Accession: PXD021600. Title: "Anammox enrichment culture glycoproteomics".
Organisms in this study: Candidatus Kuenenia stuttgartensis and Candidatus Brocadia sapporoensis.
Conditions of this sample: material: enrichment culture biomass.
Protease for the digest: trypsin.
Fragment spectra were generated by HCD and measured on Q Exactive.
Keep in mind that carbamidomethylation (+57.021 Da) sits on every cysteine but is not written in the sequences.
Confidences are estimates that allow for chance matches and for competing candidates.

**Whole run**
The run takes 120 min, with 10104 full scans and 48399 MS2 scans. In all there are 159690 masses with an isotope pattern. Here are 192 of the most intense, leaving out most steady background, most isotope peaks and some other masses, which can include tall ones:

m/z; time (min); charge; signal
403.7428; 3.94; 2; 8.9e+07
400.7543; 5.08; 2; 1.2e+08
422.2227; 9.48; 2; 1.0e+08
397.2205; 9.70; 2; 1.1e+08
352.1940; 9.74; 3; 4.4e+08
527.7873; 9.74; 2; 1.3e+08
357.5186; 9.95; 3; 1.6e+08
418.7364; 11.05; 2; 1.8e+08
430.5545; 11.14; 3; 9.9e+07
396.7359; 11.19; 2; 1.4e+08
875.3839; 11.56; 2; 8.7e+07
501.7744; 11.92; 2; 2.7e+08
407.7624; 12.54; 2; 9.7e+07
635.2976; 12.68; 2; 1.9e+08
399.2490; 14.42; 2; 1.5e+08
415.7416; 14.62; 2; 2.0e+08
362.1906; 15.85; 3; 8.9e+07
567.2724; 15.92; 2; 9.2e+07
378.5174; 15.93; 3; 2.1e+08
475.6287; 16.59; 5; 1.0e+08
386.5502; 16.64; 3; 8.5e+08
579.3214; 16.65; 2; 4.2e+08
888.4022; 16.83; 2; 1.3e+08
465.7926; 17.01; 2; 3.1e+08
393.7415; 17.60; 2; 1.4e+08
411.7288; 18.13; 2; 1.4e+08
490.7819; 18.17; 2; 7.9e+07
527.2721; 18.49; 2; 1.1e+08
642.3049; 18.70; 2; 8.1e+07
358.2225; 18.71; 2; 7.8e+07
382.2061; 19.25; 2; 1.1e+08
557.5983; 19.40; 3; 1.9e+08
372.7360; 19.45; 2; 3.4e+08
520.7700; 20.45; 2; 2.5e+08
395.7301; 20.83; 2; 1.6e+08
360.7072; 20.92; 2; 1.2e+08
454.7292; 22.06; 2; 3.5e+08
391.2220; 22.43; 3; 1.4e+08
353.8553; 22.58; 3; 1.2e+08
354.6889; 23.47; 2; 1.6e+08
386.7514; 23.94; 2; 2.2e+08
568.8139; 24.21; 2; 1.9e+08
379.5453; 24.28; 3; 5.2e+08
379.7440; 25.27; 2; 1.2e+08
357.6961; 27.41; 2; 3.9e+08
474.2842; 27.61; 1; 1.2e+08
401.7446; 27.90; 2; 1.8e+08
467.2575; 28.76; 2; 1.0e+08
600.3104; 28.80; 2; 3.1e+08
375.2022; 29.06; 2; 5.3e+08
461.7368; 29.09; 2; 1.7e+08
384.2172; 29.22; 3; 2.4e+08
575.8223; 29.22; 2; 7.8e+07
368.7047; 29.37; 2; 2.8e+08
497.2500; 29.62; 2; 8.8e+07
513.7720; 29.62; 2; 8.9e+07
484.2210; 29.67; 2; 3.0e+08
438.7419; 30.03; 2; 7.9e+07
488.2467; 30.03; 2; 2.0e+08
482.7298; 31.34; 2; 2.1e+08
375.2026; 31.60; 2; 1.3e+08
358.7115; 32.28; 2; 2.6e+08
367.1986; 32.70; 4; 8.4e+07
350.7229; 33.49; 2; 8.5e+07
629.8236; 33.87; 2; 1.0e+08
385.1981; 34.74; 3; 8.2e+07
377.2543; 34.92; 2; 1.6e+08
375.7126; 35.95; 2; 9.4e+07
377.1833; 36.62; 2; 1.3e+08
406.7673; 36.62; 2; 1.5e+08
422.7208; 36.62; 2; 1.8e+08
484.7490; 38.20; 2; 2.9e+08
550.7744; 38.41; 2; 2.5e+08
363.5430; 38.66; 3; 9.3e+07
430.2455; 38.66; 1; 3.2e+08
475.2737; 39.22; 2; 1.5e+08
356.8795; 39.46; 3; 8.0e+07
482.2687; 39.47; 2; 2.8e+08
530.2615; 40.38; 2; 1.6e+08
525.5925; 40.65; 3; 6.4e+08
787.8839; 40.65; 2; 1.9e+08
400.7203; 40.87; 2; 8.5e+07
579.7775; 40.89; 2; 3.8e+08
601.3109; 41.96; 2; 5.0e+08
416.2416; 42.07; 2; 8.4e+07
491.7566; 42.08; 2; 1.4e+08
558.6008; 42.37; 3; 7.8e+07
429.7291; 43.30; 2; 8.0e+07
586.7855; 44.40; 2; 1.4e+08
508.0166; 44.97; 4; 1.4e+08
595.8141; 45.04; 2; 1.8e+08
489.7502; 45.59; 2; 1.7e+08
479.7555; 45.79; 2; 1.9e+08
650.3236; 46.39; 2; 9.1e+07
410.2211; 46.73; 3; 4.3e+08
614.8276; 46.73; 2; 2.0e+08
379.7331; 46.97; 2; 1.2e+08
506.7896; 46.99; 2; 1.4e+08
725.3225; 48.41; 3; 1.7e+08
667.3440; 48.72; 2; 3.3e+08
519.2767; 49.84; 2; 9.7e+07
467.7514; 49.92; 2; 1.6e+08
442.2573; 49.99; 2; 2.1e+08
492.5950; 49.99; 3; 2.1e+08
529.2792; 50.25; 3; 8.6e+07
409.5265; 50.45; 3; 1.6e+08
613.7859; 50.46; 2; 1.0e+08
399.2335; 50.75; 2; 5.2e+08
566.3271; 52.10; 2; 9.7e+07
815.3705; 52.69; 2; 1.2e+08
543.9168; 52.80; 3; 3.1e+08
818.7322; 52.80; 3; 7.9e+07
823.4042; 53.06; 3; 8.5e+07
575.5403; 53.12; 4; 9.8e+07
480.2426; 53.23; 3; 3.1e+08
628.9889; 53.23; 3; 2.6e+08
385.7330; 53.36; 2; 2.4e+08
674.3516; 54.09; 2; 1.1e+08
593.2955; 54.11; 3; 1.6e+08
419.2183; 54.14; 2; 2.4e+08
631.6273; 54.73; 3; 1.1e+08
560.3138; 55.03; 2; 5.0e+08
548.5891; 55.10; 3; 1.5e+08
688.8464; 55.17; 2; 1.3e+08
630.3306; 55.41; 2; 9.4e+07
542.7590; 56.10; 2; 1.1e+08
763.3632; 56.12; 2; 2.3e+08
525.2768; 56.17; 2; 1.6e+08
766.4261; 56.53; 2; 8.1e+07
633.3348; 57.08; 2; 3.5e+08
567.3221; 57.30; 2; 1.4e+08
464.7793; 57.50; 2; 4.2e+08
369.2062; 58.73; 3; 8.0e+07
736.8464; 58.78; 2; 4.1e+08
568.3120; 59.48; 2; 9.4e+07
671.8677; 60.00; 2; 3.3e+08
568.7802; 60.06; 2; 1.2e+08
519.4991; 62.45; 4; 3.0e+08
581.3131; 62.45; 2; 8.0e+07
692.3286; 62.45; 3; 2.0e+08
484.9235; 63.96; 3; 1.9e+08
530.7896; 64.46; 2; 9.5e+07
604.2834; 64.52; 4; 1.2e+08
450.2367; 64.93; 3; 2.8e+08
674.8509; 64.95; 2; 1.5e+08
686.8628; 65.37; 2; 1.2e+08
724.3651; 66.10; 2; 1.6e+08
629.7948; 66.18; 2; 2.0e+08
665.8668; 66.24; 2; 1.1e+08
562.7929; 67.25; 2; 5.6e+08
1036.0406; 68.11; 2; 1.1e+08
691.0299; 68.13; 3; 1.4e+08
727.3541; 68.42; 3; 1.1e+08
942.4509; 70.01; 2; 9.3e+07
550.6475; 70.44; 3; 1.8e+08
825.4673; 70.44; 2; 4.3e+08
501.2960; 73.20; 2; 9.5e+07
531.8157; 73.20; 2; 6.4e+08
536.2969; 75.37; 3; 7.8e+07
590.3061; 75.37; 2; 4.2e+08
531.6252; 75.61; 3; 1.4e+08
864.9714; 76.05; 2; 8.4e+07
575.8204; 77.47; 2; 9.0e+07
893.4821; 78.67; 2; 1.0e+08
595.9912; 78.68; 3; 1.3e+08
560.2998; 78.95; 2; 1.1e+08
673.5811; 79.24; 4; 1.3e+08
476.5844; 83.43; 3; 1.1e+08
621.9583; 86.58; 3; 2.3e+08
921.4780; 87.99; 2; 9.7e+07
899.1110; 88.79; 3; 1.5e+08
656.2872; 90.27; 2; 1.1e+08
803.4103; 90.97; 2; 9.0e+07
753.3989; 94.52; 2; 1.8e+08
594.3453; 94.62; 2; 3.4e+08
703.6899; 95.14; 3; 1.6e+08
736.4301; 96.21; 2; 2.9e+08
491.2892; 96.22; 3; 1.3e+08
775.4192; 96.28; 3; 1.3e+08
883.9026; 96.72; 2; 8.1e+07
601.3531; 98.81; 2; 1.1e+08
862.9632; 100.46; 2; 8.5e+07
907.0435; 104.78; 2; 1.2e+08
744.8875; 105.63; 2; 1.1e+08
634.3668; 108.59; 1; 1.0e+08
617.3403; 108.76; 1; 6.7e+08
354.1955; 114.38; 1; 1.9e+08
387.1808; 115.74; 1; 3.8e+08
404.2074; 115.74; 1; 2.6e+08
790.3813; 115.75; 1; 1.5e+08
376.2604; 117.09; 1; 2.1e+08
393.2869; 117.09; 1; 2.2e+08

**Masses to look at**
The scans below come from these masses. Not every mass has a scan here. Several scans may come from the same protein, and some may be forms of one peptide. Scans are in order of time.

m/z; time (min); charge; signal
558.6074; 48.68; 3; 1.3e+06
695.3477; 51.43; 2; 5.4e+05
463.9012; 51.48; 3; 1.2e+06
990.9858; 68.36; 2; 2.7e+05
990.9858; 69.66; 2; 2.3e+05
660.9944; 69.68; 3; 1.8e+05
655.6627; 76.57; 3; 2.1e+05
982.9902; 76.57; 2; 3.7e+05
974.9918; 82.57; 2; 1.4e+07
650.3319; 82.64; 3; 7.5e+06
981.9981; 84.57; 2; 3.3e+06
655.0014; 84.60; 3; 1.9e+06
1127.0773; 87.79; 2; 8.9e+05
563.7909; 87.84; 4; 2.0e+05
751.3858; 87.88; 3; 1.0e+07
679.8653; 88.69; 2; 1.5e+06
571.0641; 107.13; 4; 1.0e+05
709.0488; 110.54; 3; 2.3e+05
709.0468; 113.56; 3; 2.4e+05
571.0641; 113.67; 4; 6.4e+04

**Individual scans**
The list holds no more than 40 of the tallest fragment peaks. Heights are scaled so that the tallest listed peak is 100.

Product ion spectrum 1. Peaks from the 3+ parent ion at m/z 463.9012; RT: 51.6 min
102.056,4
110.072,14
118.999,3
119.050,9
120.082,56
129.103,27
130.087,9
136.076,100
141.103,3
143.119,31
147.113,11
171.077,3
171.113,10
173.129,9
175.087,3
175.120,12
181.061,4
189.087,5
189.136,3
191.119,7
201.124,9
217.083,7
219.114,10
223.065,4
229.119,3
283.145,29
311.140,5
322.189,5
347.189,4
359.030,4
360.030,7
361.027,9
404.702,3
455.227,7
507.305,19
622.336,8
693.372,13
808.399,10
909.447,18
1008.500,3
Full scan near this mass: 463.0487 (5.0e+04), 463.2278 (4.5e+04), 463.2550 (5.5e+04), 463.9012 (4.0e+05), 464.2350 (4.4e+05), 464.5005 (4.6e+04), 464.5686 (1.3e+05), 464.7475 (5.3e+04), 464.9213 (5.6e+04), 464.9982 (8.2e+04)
Leading candidate: YFAVTDADGKFR (prob. 99%)
Source protein: Rhamnogalacturonan lyase domain-containing protein (kustd1713, Q1PZE4, Kuenenia stuttgartiensis)
Fragment ions:
ion	m/z
y1	175.12
y2	322.19
y4	507.31
y5	622.34
y6	693.37
y6^2+	347.19
y7	808.40
y7^2+	404.70
y8	909.45
y8^2+	455.23
b2	311.14
a2	283.15
internal AV-CO	143.12
internal AV	171.11
internal VT-CO	173.13
internal TD-CO	189.09
internal FA-CO	191.12
internal VT	201.12
internal TD	217.08
internal FA	219.11
imm F	120.08
imm Y	136.08

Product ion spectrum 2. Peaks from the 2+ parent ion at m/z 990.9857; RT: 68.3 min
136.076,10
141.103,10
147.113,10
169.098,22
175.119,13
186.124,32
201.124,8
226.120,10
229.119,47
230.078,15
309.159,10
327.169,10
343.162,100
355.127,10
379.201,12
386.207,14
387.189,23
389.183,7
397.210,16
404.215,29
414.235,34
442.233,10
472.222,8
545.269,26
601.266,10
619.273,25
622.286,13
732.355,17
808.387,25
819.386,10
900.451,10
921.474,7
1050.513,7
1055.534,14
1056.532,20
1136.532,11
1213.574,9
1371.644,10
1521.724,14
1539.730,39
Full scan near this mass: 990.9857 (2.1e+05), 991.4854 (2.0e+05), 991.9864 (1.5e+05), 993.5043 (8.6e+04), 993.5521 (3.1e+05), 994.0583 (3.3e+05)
Leading candidate: IDNVPAGTYEISVW[Dioxidation]QEK (prob. 90%)
Source protein: Rhamnogalacturonan lyase domain-containing protein (kustd1713, Q1PZE4, Kuenenia stuttgartiensis)
Fragment ions:
ion	m/z
y1	147.11
y3	404.22
y4	622.29
y6	808.39
y7	921.47
y8	1050.51
y9	1213.57
y11	1371.64
y13	1539.73
b2	229.12
b3	343.16
b4	442.23
y3-H2O	386.21
y3-NH3	387.19
y13-H2O	1521.72
a2	201.12
a4	414.24
internal PA-CO	141.10
internal PA	169.10
internal PAG	226.12
internal DN	230.08
internal PAGT	327.17
internal PAGTYE	619.27
imm Y	136.08

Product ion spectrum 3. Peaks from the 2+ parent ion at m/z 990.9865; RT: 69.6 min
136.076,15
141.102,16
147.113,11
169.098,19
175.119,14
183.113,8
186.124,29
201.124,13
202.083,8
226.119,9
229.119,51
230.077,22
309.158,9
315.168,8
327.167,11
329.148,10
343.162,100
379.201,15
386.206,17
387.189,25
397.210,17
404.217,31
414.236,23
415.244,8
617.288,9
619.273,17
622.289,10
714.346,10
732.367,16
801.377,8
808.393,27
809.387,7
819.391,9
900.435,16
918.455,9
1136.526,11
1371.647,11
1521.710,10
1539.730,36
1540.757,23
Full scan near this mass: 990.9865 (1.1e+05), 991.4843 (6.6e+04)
Same precursor as scan 2. The peaks in common include scan 2's b2, b3, y1, y3, y4, y6, y11 and y13.
Leading candidate: IDNVPAGTYEISVW[Dioxidation]QEK (prob. 90%)
Source protein: Rhamnogalacturonan lyase domain-containing protein (kustd1713, Q1PZE4, Kuenenia stuttgartiensis)
Fragment ions:
ion	m/z
y1	147.11
y3	404.22
y4	622.29
y6	808.39
y11	1371.65
y13	1539.73
b2	229.12
b3	343.16
y3-H2O	386.21
y3-NH3	387.19
y13-H2O	1521.71
a2	201.12
a3	315.17
internal PA-CO	141.10
internal PA	169.10
internal DN-CO	202.08
internal PAG	226.12
internal DN	230.08
internal PAGT	327.17
internal DNV	329.15
internal PAGTYE	619.27
imm Y	136.08

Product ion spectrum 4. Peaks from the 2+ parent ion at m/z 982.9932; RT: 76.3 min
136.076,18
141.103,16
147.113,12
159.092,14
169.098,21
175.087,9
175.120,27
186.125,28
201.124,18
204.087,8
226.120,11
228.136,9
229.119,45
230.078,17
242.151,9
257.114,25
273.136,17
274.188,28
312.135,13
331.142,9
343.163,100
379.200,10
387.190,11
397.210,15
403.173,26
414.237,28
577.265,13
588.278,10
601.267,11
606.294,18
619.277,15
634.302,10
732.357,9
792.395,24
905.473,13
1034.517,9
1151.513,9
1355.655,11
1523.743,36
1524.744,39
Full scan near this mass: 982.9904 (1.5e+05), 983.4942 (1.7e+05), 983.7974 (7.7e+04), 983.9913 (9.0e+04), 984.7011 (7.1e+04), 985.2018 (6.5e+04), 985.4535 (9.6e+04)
Compared with scan 2, the neutral mass is about 15.98 Da lighter. The peaks in common include scan 2's b2, b3 and y1. Moved by the same mass: that scan's y4 to 606.29, y6 to 792.40, y7 to 905.47, y8 to 1034.52, y11 to 1355.66.
Leading candidate: IDNVPAGTYEISVW[Oxidation]QEK (prob. 75%); or none of these (prob. 25%)
Source protein: Rhamnogalacturonan lyase domain-containing protein (kustd1713, Q1PZE4, Kuenenia stuttgartiensis), if the peptide is right
Fragment ions:
ion	m/z
y1	147.11
y4	606.29
y6	792.40
y7	905.47
y8	1034.52
y11	1355.66
y13	1523.74
b2	229.12
b3	343.16
y3-NH3	387.19
y4-H2O	588.28
a2	201.12
internal PA-CO	141.10
internal PA	169.10
internal PAG	226.12
internal DN	230.08
internal W[Oxidation]Q	331.14
internal PAGTYE	619.28
imm Y	136.08
imm W	159.09
y13 13C	1524.74

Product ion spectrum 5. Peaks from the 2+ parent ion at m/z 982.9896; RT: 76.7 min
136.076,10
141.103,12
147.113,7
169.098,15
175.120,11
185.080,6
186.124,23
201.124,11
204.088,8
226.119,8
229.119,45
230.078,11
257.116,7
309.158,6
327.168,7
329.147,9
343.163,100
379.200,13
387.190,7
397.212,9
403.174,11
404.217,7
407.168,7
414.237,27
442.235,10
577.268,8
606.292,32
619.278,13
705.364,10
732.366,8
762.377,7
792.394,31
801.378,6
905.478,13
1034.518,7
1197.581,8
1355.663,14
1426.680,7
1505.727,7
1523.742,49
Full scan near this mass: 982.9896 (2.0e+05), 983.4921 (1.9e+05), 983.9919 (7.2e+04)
Relative to scan 2, the neutral mass is about 15.99 Da lighter. Shared peaks include scan 2's b2, b3, b4, y1 and y3. Shifted by that mass: scan 2's y4 to 606.29, y6 to 792.39, y7 to 905.48, y8 to 1034.52, y9 to 1197.58.
Leading candidate: IDNVPAGTYEISVW[Oxidation]QEK (prob. 90%)
Source protein: Rhamnogalacturonan lyase domain-containing protein (kustd1713, Q1PZE4, Kuenenia stuttgartiensis)
Fragment ions:
ion	m/z
y1	147.11
y3	404.22
y4	606.29
y5	705.36
y6	792.39
y7	905.48
y8	1034.52
y9	1197.58
y11	1355.66
y12	1426.68
y13	1523.74
y13^2+	762.38
b2	229.12
b3	343.16
b4	442.24
y3-NH3	387.19
y13-H2O	1505.73
a2	201.12
a4	414.24
internal PA-CO	141.10
internal PA	169.10
internal PAG	226.12
internal DN	230.08
internal PAGT	327.17
internal DNV	329.15
internal PAGTYE	619.28
imm Y	136.08

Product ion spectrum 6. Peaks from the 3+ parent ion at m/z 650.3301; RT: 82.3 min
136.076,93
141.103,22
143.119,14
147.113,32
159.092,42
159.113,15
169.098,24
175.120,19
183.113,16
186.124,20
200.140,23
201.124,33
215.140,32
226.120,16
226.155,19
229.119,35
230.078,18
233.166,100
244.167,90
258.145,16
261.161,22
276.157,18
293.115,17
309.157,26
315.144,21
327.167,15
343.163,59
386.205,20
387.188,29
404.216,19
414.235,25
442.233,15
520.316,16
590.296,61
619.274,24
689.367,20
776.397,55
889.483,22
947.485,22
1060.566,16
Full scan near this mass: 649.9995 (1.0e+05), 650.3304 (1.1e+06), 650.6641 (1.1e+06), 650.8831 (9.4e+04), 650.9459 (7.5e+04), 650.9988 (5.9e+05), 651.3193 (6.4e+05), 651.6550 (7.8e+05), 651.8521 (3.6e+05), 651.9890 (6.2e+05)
Against scan 5, the neutral mass is about 16.00 Da lighter. Shared peaks include scan 5's b2, b3, b4, y1 and y3. Moved by the same mass: scan 5's y4 to 590.30, y5 to 689.37, y6 to 776.40, y7 to 889.48.
Leading candidate: IDNVPAGTYEISVWQEK (prob. 99%)
Source protein: Rhamnogalacturonan lyase domain-containing protein (kustd1713, Q1PZE4, Kuenenia stuttgartiensis)
Fragment ions:
ion	m/z
y1	147.11
y2	276.16
y3	404.22
y4	590.30
y5	689.37
y6	776.40
y7	889.48
b2	229.12
b3	343.16
b4	442.23
y2-H2O	258.15
y3-H2O	386.21
y3-NH3	387.19
a2	201.12
a4	414.24
internal PA-CO	141.10
internal PA	169.10
internal PAG	226.12
internal DN	230.08
internal YE	293.12
internal WQ	315.14
internal PAGT	327.17
internal PAGTYE	619.27
imm Y	136.08
imm W	159.09

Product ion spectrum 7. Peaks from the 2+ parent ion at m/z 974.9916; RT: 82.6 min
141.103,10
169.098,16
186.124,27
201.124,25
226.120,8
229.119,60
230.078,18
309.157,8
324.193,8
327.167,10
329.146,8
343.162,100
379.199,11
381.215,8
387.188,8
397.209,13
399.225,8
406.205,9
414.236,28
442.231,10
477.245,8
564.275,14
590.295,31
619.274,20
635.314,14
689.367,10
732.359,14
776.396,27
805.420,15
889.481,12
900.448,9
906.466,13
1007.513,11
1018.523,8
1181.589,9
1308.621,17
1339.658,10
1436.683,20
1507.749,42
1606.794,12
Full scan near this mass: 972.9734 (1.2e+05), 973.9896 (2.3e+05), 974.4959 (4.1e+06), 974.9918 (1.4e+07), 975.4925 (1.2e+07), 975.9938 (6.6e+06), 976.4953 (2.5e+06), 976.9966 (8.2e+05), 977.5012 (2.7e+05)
Same neutral mass as scan 6, at another charge and at about the same time. The peaks in common include that scan's b2, b3, b4, y4, y5, y6 and y7.
Leading candidate: IDNVPAGTYEISVWQEK (prob. 99%)
Source protein: Rhamnogalacturonan lyase domain-containing protein (kustd1713, Q1PZE4, Kuenenia stuttgartiensis)
Fragment ions:
ion	m/z
y4	590.30
y5	689.37
y6	776.40
y7	889.48
y8	1018.52
y9	1181.59
y11	1339.66
y13	1507.75
b2	229.12
b3	343.16
b4	442.23
y3-NH3	387.19
a2	201.12
a4	414.24
internal PA-CO	141.10
internal PA	169.10
internal PAG	226.12
internal DN	230.08
internal PAGT	327.17
internal DNV	329.15
internal PAGTYE	619.27

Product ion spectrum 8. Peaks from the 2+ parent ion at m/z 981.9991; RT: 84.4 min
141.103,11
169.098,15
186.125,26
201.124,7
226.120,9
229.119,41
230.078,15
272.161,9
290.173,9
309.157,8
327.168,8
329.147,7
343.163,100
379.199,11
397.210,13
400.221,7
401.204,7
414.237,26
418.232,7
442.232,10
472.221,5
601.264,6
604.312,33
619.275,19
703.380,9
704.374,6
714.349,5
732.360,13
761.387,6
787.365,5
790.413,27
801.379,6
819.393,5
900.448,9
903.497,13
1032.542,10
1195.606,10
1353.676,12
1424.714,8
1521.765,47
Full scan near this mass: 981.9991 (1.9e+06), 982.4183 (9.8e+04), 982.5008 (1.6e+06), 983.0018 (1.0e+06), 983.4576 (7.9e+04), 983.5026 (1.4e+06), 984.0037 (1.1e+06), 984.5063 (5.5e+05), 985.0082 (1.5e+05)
Against scan 7, this peptide measures about 14.02 Da heavier. Shared peaks include scan 7's b2, b3 and b4. Shifted by that mass: scan 7's y4 to 604.31, y5 to 703.38, y6 to 790.41, y7 to 903.50, y8 to 1032.54.
Leading candidate: IDNVPAGTYEISVWQE[Methyl]K (prob. 85%); or none of these (prob. 15%)
Source protein: Rhamnogalacturonan lyase domain-containing protein (kustd1713, Q1PZE4, Kuenenia stuttgartiensis)
Fragment ions:
ion	m/z
y2	290.17
y3	418.23
y4	604.31
y5	703.38
y6	790.41
y7	903.50
y8	1032.54
y9	1195.61
y11	1353.68
y12	1424.71
y13	1521.77
y13^2+	761.39
b2	229.12
b3	343.16
b4	442.23
y2-H2O	272.16
y3-H2O	400.22
y3-NH3	401.20
a2	201.12
a4	414.24
internal PA-CO	141.10
internal PA	169.10
internal PAG	226.12
internal DN	230.08
internal PAGT	327.17
internal DNV	329.15
internal PAGTYE	619.28

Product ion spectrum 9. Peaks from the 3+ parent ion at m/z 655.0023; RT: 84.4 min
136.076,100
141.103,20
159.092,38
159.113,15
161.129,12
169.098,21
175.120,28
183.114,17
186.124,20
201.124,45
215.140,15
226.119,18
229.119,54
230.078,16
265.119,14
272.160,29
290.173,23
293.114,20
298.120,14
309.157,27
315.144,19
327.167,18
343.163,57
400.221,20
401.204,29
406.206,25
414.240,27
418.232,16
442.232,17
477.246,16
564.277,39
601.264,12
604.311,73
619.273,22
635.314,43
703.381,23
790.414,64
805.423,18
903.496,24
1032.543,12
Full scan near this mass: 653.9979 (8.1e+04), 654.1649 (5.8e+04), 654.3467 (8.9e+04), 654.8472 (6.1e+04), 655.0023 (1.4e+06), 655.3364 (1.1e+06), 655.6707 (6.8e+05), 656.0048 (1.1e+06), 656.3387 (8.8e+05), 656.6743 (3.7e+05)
The same neutral mass as scan 8, at another charge and at about the same time. The peaks in common include that scan's b4, y2, y3, y4, y5, y6, y7 and y8.
Leading candidate: IDNVPAGTYEISVWQE[Methyl]K (prob. 50%); or IDNVPAGTYEISVWQEK[Methyl] (prob. 35%)
Too few site-determining ions to place the modification firmly.
Source protein: Rhamnogalacturonan lyase domain-containing protein (kustd1713, Q1PZE4, Kuenenia stuttgartiensis)
Fragment ions (top candidate):
ion	m/z
y2	290.17
y3	418.23
y4	604.31
y5	703.38
y6	790.41
y7	903.50
y8	1032.54
b2	229.12
b3	343.16
b4	442.23
y2-H2O	272.16
y3-H2O	400.22
y3-NH3	401.20
a2	201.12
a4	414.24
internal PA-CO	141.10
internal PA	169.10
internal PAG	226.12
internal DN	230.08
internal TY	265.12
internal YE	293.11
internal WQ	315.14
internal PAGT	327.17
internal PAGTYE	619.27
imm Y	136.08
imm W	159.09

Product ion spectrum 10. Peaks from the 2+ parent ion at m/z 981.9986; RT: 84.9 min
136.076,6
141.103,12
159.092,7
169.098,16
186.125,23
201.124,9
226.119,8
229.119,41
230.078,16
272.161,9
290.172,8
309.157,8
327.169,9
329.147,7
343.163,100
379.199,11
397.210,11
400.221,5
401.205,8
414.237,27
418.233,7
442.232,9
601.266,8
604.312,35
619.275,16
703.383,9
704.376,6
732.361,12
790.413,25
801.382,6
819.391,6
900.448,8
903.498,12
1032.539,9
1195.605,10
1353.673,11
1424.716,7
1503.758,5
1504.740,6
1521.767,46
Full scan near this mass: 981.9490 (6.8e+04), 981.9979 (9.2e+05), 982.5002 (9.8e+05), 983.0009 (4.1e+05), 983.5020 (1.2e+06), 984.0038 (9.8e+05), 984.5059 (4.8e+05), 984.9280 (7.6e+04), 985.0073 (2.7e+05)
The same precursor as scan 8 and at about the same time. Recurring here: scan 8's y5, y6, y7, y8, y9, y11, y12 and y13.
Leading candidate: IDNVPAGTYEISVWQE[Methyl]K (prob. 85%); or none of these (prob. 15%)
Source protein: Rhamnogalacturonan lyase domain-containing protein (kustd1713, Q1PZE4, Kuenenia stuttgartiensis)
Fragment ions:
ion	m/z
y2	290.17
y3	418.23
y4	604.31
y5	703.38
y6	790.41
y7	903.50
y8	1032.54
y9	1195.61
y11	1353.67
y12	1424.72
y13	1521.77
b2	229.12
b3	343.16
b4	442.23
y2-H2O	272.16
y3-H2O	400.22
y3-NH3	401.21
y13-H2O	1503.76
y13-NH3	1504.74
a2	201.12
a4	414.24
internal PA-CO	141.10
internal PA	169.10
internal PAG	226.12
internal DN	230.08
internal PAGT	327.17
internal DNV	329.15
internal PAGTYE	619.28
imm Y	136.08
imm W	159.09

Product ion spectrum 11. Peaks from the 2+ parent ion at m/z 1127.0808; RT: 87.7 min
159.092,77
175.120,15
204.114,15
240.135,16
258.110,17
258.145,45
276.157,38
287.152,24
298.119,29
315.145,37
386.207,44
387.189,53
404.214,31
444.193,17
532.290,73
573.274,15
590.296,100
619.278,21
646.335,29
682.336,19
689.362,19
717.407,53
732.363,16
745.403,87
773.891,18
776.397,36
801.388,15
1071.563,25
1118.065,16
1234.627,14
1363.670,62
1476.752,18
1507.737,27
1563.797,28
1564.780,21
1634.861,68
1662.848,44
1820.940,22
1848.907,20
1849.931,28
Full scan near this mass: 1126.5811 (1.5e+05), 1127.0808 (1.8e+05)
Leading candidate: FRIDNVPAGTYEISVWQEK via the M+1 peak (prob. 99%)
Source protein: Rhamnogalacturonan lyase domain-containing protein (kustd1713, Q1PZE4, Kuenenia stuttgartiensis)
Fragment ions:
ion	m/z
y2	276.16
y3	404.21
y4	590.30
y5	689.36
y6	776.40
y13	1507.74
b4	532.29
b5	646.34
b6	745.40
b10	1071.56
b11	1234.63
b12	1363.67
b12^2+	682.34
b13	1476.75
b14	1563.80
b15	1662.85
y2-H2O	258.15
y3-H2O	386.21
y3-NH3	387.19
y4-NH3	573.27
b2-NH3	287.15
b14-NH3^2+	773.89
a6	717.41
a15	1634.86
p-NH3^2+	1118.07
internal QE	258.11
internal WQ	315.15
internal WQE	444.19
internal PAGTYE	619.28
imm W	159.09

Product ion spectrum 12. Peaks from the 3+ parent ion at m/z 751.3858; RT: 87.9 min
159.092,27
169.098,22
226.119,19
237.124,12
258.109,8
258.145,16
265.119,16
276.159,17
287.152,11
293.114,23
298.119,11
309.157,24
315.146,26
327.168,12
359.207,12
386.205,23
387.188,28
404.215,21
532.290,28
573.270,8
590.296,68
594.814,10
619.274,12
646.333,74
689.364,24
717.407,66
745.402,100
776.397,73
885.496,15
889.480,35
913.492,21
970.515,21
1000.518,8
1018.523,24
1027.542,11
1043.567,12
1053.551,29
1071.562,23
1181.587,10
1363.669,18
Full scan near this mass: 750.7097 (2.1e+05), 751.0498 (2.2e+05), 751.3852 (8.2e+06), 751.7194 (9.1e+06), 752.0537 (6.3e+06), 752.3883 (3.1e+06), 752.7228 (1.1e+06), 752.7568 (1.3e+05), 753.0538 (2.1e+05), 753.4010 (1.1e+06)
Compared with scan 7, this peptide measures about 303.17 Da heavier. The peaks in common include scan 7's y4, y5, y6, y7, y8 and y9. Moved by the same mass: that scan's b2 to 532.29 (b4 here), b3 to 646.33 (b5 here), b4 to 745.40 (b6 here).
Leading candidate: FRIDNVPAGTYEISVWQEK (prob. 99%)
Source protein: Rhamnogalacturonan lyase domain-containing protein (kustd1713, Q1PZE4, Kuenenia stuttgartiensis)
Fragment ions:
ion	m/z
y2	276.16
y3	404.22
y4	590.30
y5	689.36
y6	776.40
y7	889.48
y8	1018.52
y9	1181.59
b4	532.29
b5	646.33
b6	745.40
b8	913.49
b9	970.52
b10	1071.56
b12	1363.67
y2-H2O	258.15
y3-H2O	386.21
y3-NH3	387.19
y4-NH3	573.27
y8-H2O	1000.52
b2-NH3	287.15
b10-H2O	1053.55
a6	717.41
a8	885.50
a10	1043.57
internal PA	169.10
internal PAG	226.12
internal TY-CO	237.12
internal QE	258.11
internal TY	265.12
internal YE	293.11
internal WQ	315.15
internal PAGT	327.17
internal PAGTYE	619.27
imm W	159.09

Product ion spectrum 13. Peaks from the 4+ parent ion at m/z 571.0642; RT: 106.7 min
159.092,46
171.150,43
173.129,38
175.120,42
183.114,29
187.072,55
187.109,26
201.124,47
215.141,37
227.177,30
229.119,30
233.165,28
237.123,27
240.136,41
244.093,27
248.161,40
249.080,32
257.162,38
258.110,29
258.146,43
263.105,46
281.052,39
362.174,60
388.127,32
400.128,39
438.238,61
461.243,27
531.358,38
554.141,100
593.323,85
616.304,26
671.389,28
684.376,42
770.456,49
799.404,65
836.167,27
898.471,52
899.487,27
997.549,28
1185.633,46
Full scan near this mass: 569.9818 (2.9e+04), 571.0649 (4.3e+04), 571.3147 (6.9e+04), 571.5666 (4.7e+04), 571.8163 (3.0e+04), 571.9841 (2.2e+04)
Leading candidate: RKSEAVVTAGGEVVVDFVYQK (prob. 90%)
Source protein: Rhamnogalacturonan lyase domain-containing protein (kustd1713, Q1PZE4, Kuenenia stuttgartiensis)
Fragment ions:
ion	m/z
y3	438.24
y5	684.38
y6	799.40
y7	898.47
y8	997.55
b6	671.39
b7	770.46
b12	1185.63
b12^2+	593.32
y2-H2O	257.16
y2-NH3	258.15
internal GGE	244.09
internal VDF	362.17
internal VVDF	461.24

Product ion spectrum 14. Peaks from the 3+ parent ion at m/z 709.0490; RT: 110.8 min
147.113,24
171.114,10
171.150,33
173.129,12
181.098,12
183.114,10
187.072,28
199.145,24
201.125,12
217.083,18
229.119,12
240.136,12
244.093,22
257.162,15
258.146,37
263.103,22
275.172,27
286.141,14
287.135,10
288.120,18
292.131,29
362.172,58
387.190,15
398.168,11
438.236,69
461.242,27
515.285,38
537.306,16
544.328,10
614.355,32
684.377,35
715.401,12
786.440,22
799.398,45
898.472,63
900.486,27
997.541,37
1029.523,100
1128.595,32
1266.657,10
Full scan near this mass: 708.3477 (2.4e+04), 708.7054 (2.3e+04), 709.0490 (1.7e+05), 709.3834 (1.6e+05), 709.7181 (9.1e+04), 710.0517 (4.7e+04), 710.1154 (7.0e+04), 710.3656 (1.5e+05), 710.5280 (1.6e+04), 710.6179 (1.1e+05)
Against scan 13, the neutral mass is about 156.10 Da lighter. The peaks in common include scan 13's y3, y5, y6, y7 and y8. Moved by the same mass: scan 13's b6 to 515.29 (b5 here), b7 to 614.36 (b6 here), b12 to 1029.52 (b11 here).
Leading candidate: KSEAVVTAGGEVVVDFVYQK (prob. 99%)
Source protein: Rhamnogalacturonan lyase domain-containing protein (kustd1713, Q1PZE4, Kuenenia stuttgartiensis)
Fragment ions:
ion	m/z
y1	147.11
y2	275.17
y3	438.24
y4	537.31
y5	684.38
y6	799.40
y7	898.47
y8	997.54
b5	515.29
b5^2+	258.15
b6	614.36
b7	715.40
b8	786.44
b10	900.49
b11	1029.52
b12	1128.60
y2-H2O	257.16
internal AV	171.11
internal VV-CO	171.15
internal VT-CO	173.13
internal VT-H2O	183.11
internal GE	187.07
internal VV	199.15
internal VT	201.13
internal SE	217.08
internal EV	229.12
internal GGE	244.09
internal DF	263.10
internal GEV	286.14
internal TAGG	287.14
internal SEA	288.12
internal YQ	292.13
internal VDF	362.17
internal SEAV	387.19
internal VVDF	461.24

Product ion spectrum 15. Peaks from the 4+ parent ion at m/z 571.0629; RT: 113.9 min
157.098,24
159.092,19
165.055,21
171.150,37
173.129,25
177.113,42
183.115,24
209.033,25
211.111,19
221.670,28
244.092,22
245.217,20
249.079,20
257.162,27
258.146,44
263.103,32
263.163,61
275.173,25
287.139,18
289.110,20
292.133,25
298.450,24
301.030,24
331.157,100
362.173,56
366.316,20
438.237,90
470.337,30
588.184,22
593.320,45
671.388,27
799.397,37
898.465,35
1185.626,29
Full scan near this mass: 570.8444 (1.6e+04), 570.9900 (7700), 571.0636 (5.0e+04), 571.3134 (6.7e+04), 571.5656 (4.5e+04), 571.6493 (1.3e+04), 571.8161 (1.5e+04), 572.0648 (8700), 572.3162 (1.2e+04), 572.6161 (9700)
Same precursor as scan 13, but 7 min later. Shared peaks include scan 13's b6, b12, b12^2+, y3, y6 and y7.
Leading candidate: RKSEAVVTAGGEVVVDFVYQK (prob. 90%)
Source protein: Rhamnogalacturonan lyase domain-containing protein (kustd1713, Q1PZE4, Kuenenia stuttgartiensis)
Fragment ions:
ion	m/z
y2	275.17
y3	438.24
y6	799.40
y7	898.47
b6	671.39
b12	1185.63
b12^2+	593.32
y2-H2O	257.16
y2-NH3	258.15
y3-NH3^2+	211.11
internal GGE	244.09
internal TAGG	287.14
internal VDF	362.17

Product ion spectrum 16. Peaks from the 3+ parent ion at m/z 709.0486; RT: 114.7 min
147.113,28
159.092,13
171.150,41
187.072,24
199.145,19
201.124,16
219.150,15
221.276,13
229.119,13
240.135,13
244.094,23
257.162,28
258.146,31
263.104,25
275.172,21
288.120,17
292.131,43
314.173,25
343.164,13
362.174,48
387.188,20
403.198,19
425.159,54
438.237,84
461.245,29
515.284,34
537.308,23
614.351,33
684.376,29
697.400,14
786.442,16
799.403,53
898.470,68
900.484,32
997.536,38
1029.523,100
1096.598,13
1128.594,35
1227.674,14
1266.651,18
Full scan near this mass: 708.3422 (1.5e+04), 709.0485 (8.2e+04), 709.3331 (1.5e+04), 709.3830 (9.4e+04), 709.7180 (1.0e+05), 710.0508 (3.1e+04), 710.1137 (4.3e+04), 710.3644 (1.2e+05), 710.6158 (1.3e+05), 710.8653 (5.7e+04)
Same precursor as scan 14, but 4 min later. Recurring here: scan 14's y1, y2, y3, y4, y5, y6, y7 and y8.
Leading candidate: KSEAVVTAGGEVVVDFVYQK (prob. 99%)
Source protein: Rhamnogalacturonan lyase domain-containing protein (kustd1713, Q1PZE4, Kuenenia stuttgartiensis)
Fragment ions:
ion	m/z
y1	147.11
y2	275.17
y3	438.24
y4	537.31
y5	684.38
y6	799.40
y7	898.47
y8	997.54
y9	1096.60
b5	515.28
b5^2+	258.15
b6	614.35
b8	786.44
b10	900.48
b11	1029.52
b12	1128.59
b13	1227.67
y2-H2O	257.16
b7-H2O	697.40
internal VV-CO	171.15
internal GE	187.07
internal VV	199.15
internal VT	201.12
internal EV	229.12
internal GGE	244.09
internal DF	263.10
internal SEA	288.12
internal YQ	292.13
internal VVD	314.17
internal GGEV	343.16
internal VDF	362.17
internal SEAV	387.19

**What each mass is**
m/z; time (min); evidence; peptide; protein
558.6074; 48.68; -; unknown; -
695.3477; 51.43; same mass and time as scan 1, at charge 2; YFAVTDADGKFR; Rhamnogalacturonan lyase domain-containing protein (Q1PZE4)
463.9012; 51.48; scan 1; YFAVTDADGKFR; Rhamnogalacturonan lyase domain-containing protein (Q1PZE4)
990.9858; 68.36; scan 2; IDNVPAGTYEISVW[Dioxidation]QEK; Rhamnogalacturonan lyase domain-containing protein (Q1PZE4)
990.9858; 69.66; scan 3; IDNVPAGTYEISVW[Dioxidation]QEK; Rhamnogalacturonan lyase domain-containing protein (Q1PZE4)
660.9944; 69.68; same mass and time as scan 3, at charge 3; IDNVPAGTYEISVW[Dioxidation]QEK; Rhamnogalacturonan lyase domain-containing protein (Q1PZE4)
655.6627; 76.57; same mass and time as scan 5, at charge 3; IDNVPAGTYEISVW[Oxidation]QEK; Rhamnogalacturonan lyase domain-containing protein (Q1PZE4)
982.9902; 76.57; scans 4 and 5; IDNVPAGTYEISVW[Oxidation]QEK; Rhamnogalacturonan lyase domain-containing protein (Q1PZE4)
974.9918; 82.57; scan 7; IDNVPAGTYEISVWQEK; Rhamnogalacturonan lyase domain-containing protein (Q1PZE4)
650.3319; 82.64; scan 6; IDNVPAGTYEISVWQEK; Rhamnogalacturonan lyase domain-containing protein (Q1PZE4)
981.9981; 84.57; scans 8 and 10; IDNVPAGTYEISVWQE[Methyl]K; Rhamnogalacturonan lyase domain-containing protein (Q1PZE4)
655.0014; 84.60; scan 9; IDNVPAGTYEISVWQE[Methyl]K (site uncertain); Rhamnogalacturonan lyase domain-containing protein (Q1PZE4)
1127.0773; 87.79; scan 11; FRIDNVPAGTYEISVWQEK via the M+1 peak; Rhamnogalacturonan lyase domain-containing protein (Q1PZE4)
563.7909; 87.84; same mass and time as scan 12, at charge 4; FRIDNVPAGTYEISVWQEK; Rhamnogalacturonan lyase domain-containing protein (Q1PZE4)
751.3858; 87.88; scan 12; FRIDNVPAGTYEISVWQEK; Rhamnogalacturonan lyase domain-containing protein (Q1PZE4)
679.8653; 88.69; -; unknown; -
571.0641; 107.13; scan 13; RKSEAVVTAGGEVVVDFVYQK; Rhamnogalacturonan lyase domain-containing protein (Q1PZE4)
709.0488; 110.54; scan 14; KSEAVVTAGGEVVVDFVYQK; Rhamnogalacturonan lyase domain-containing protein (Q1PZE4)
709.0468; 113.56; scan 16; KSEAVVTAGGEVVVDFVYQK; Rhamnogalacturonan lyase domain-containing protein (Q1PZE4)
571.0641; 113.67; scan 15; RKSEAVVTAGGEVVVDFVYQK; Rhamnogalacturonan lyase domain-containing protein (Q1PZE4)

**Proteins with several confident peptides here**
- Scans 1, 2, 3, 5, 6, 7, 8, 9, 10, 11, 12, 13, 14, 15 and 16: 5 peptides of Rhamnogalacturonan lyase domain-containing protein (kustd1713, Q1PZE4, Kuenenia stuttgartiensis). These scans cover residues 199-227 and 231-251 of its 252 residues. Scan 4 may belong here too.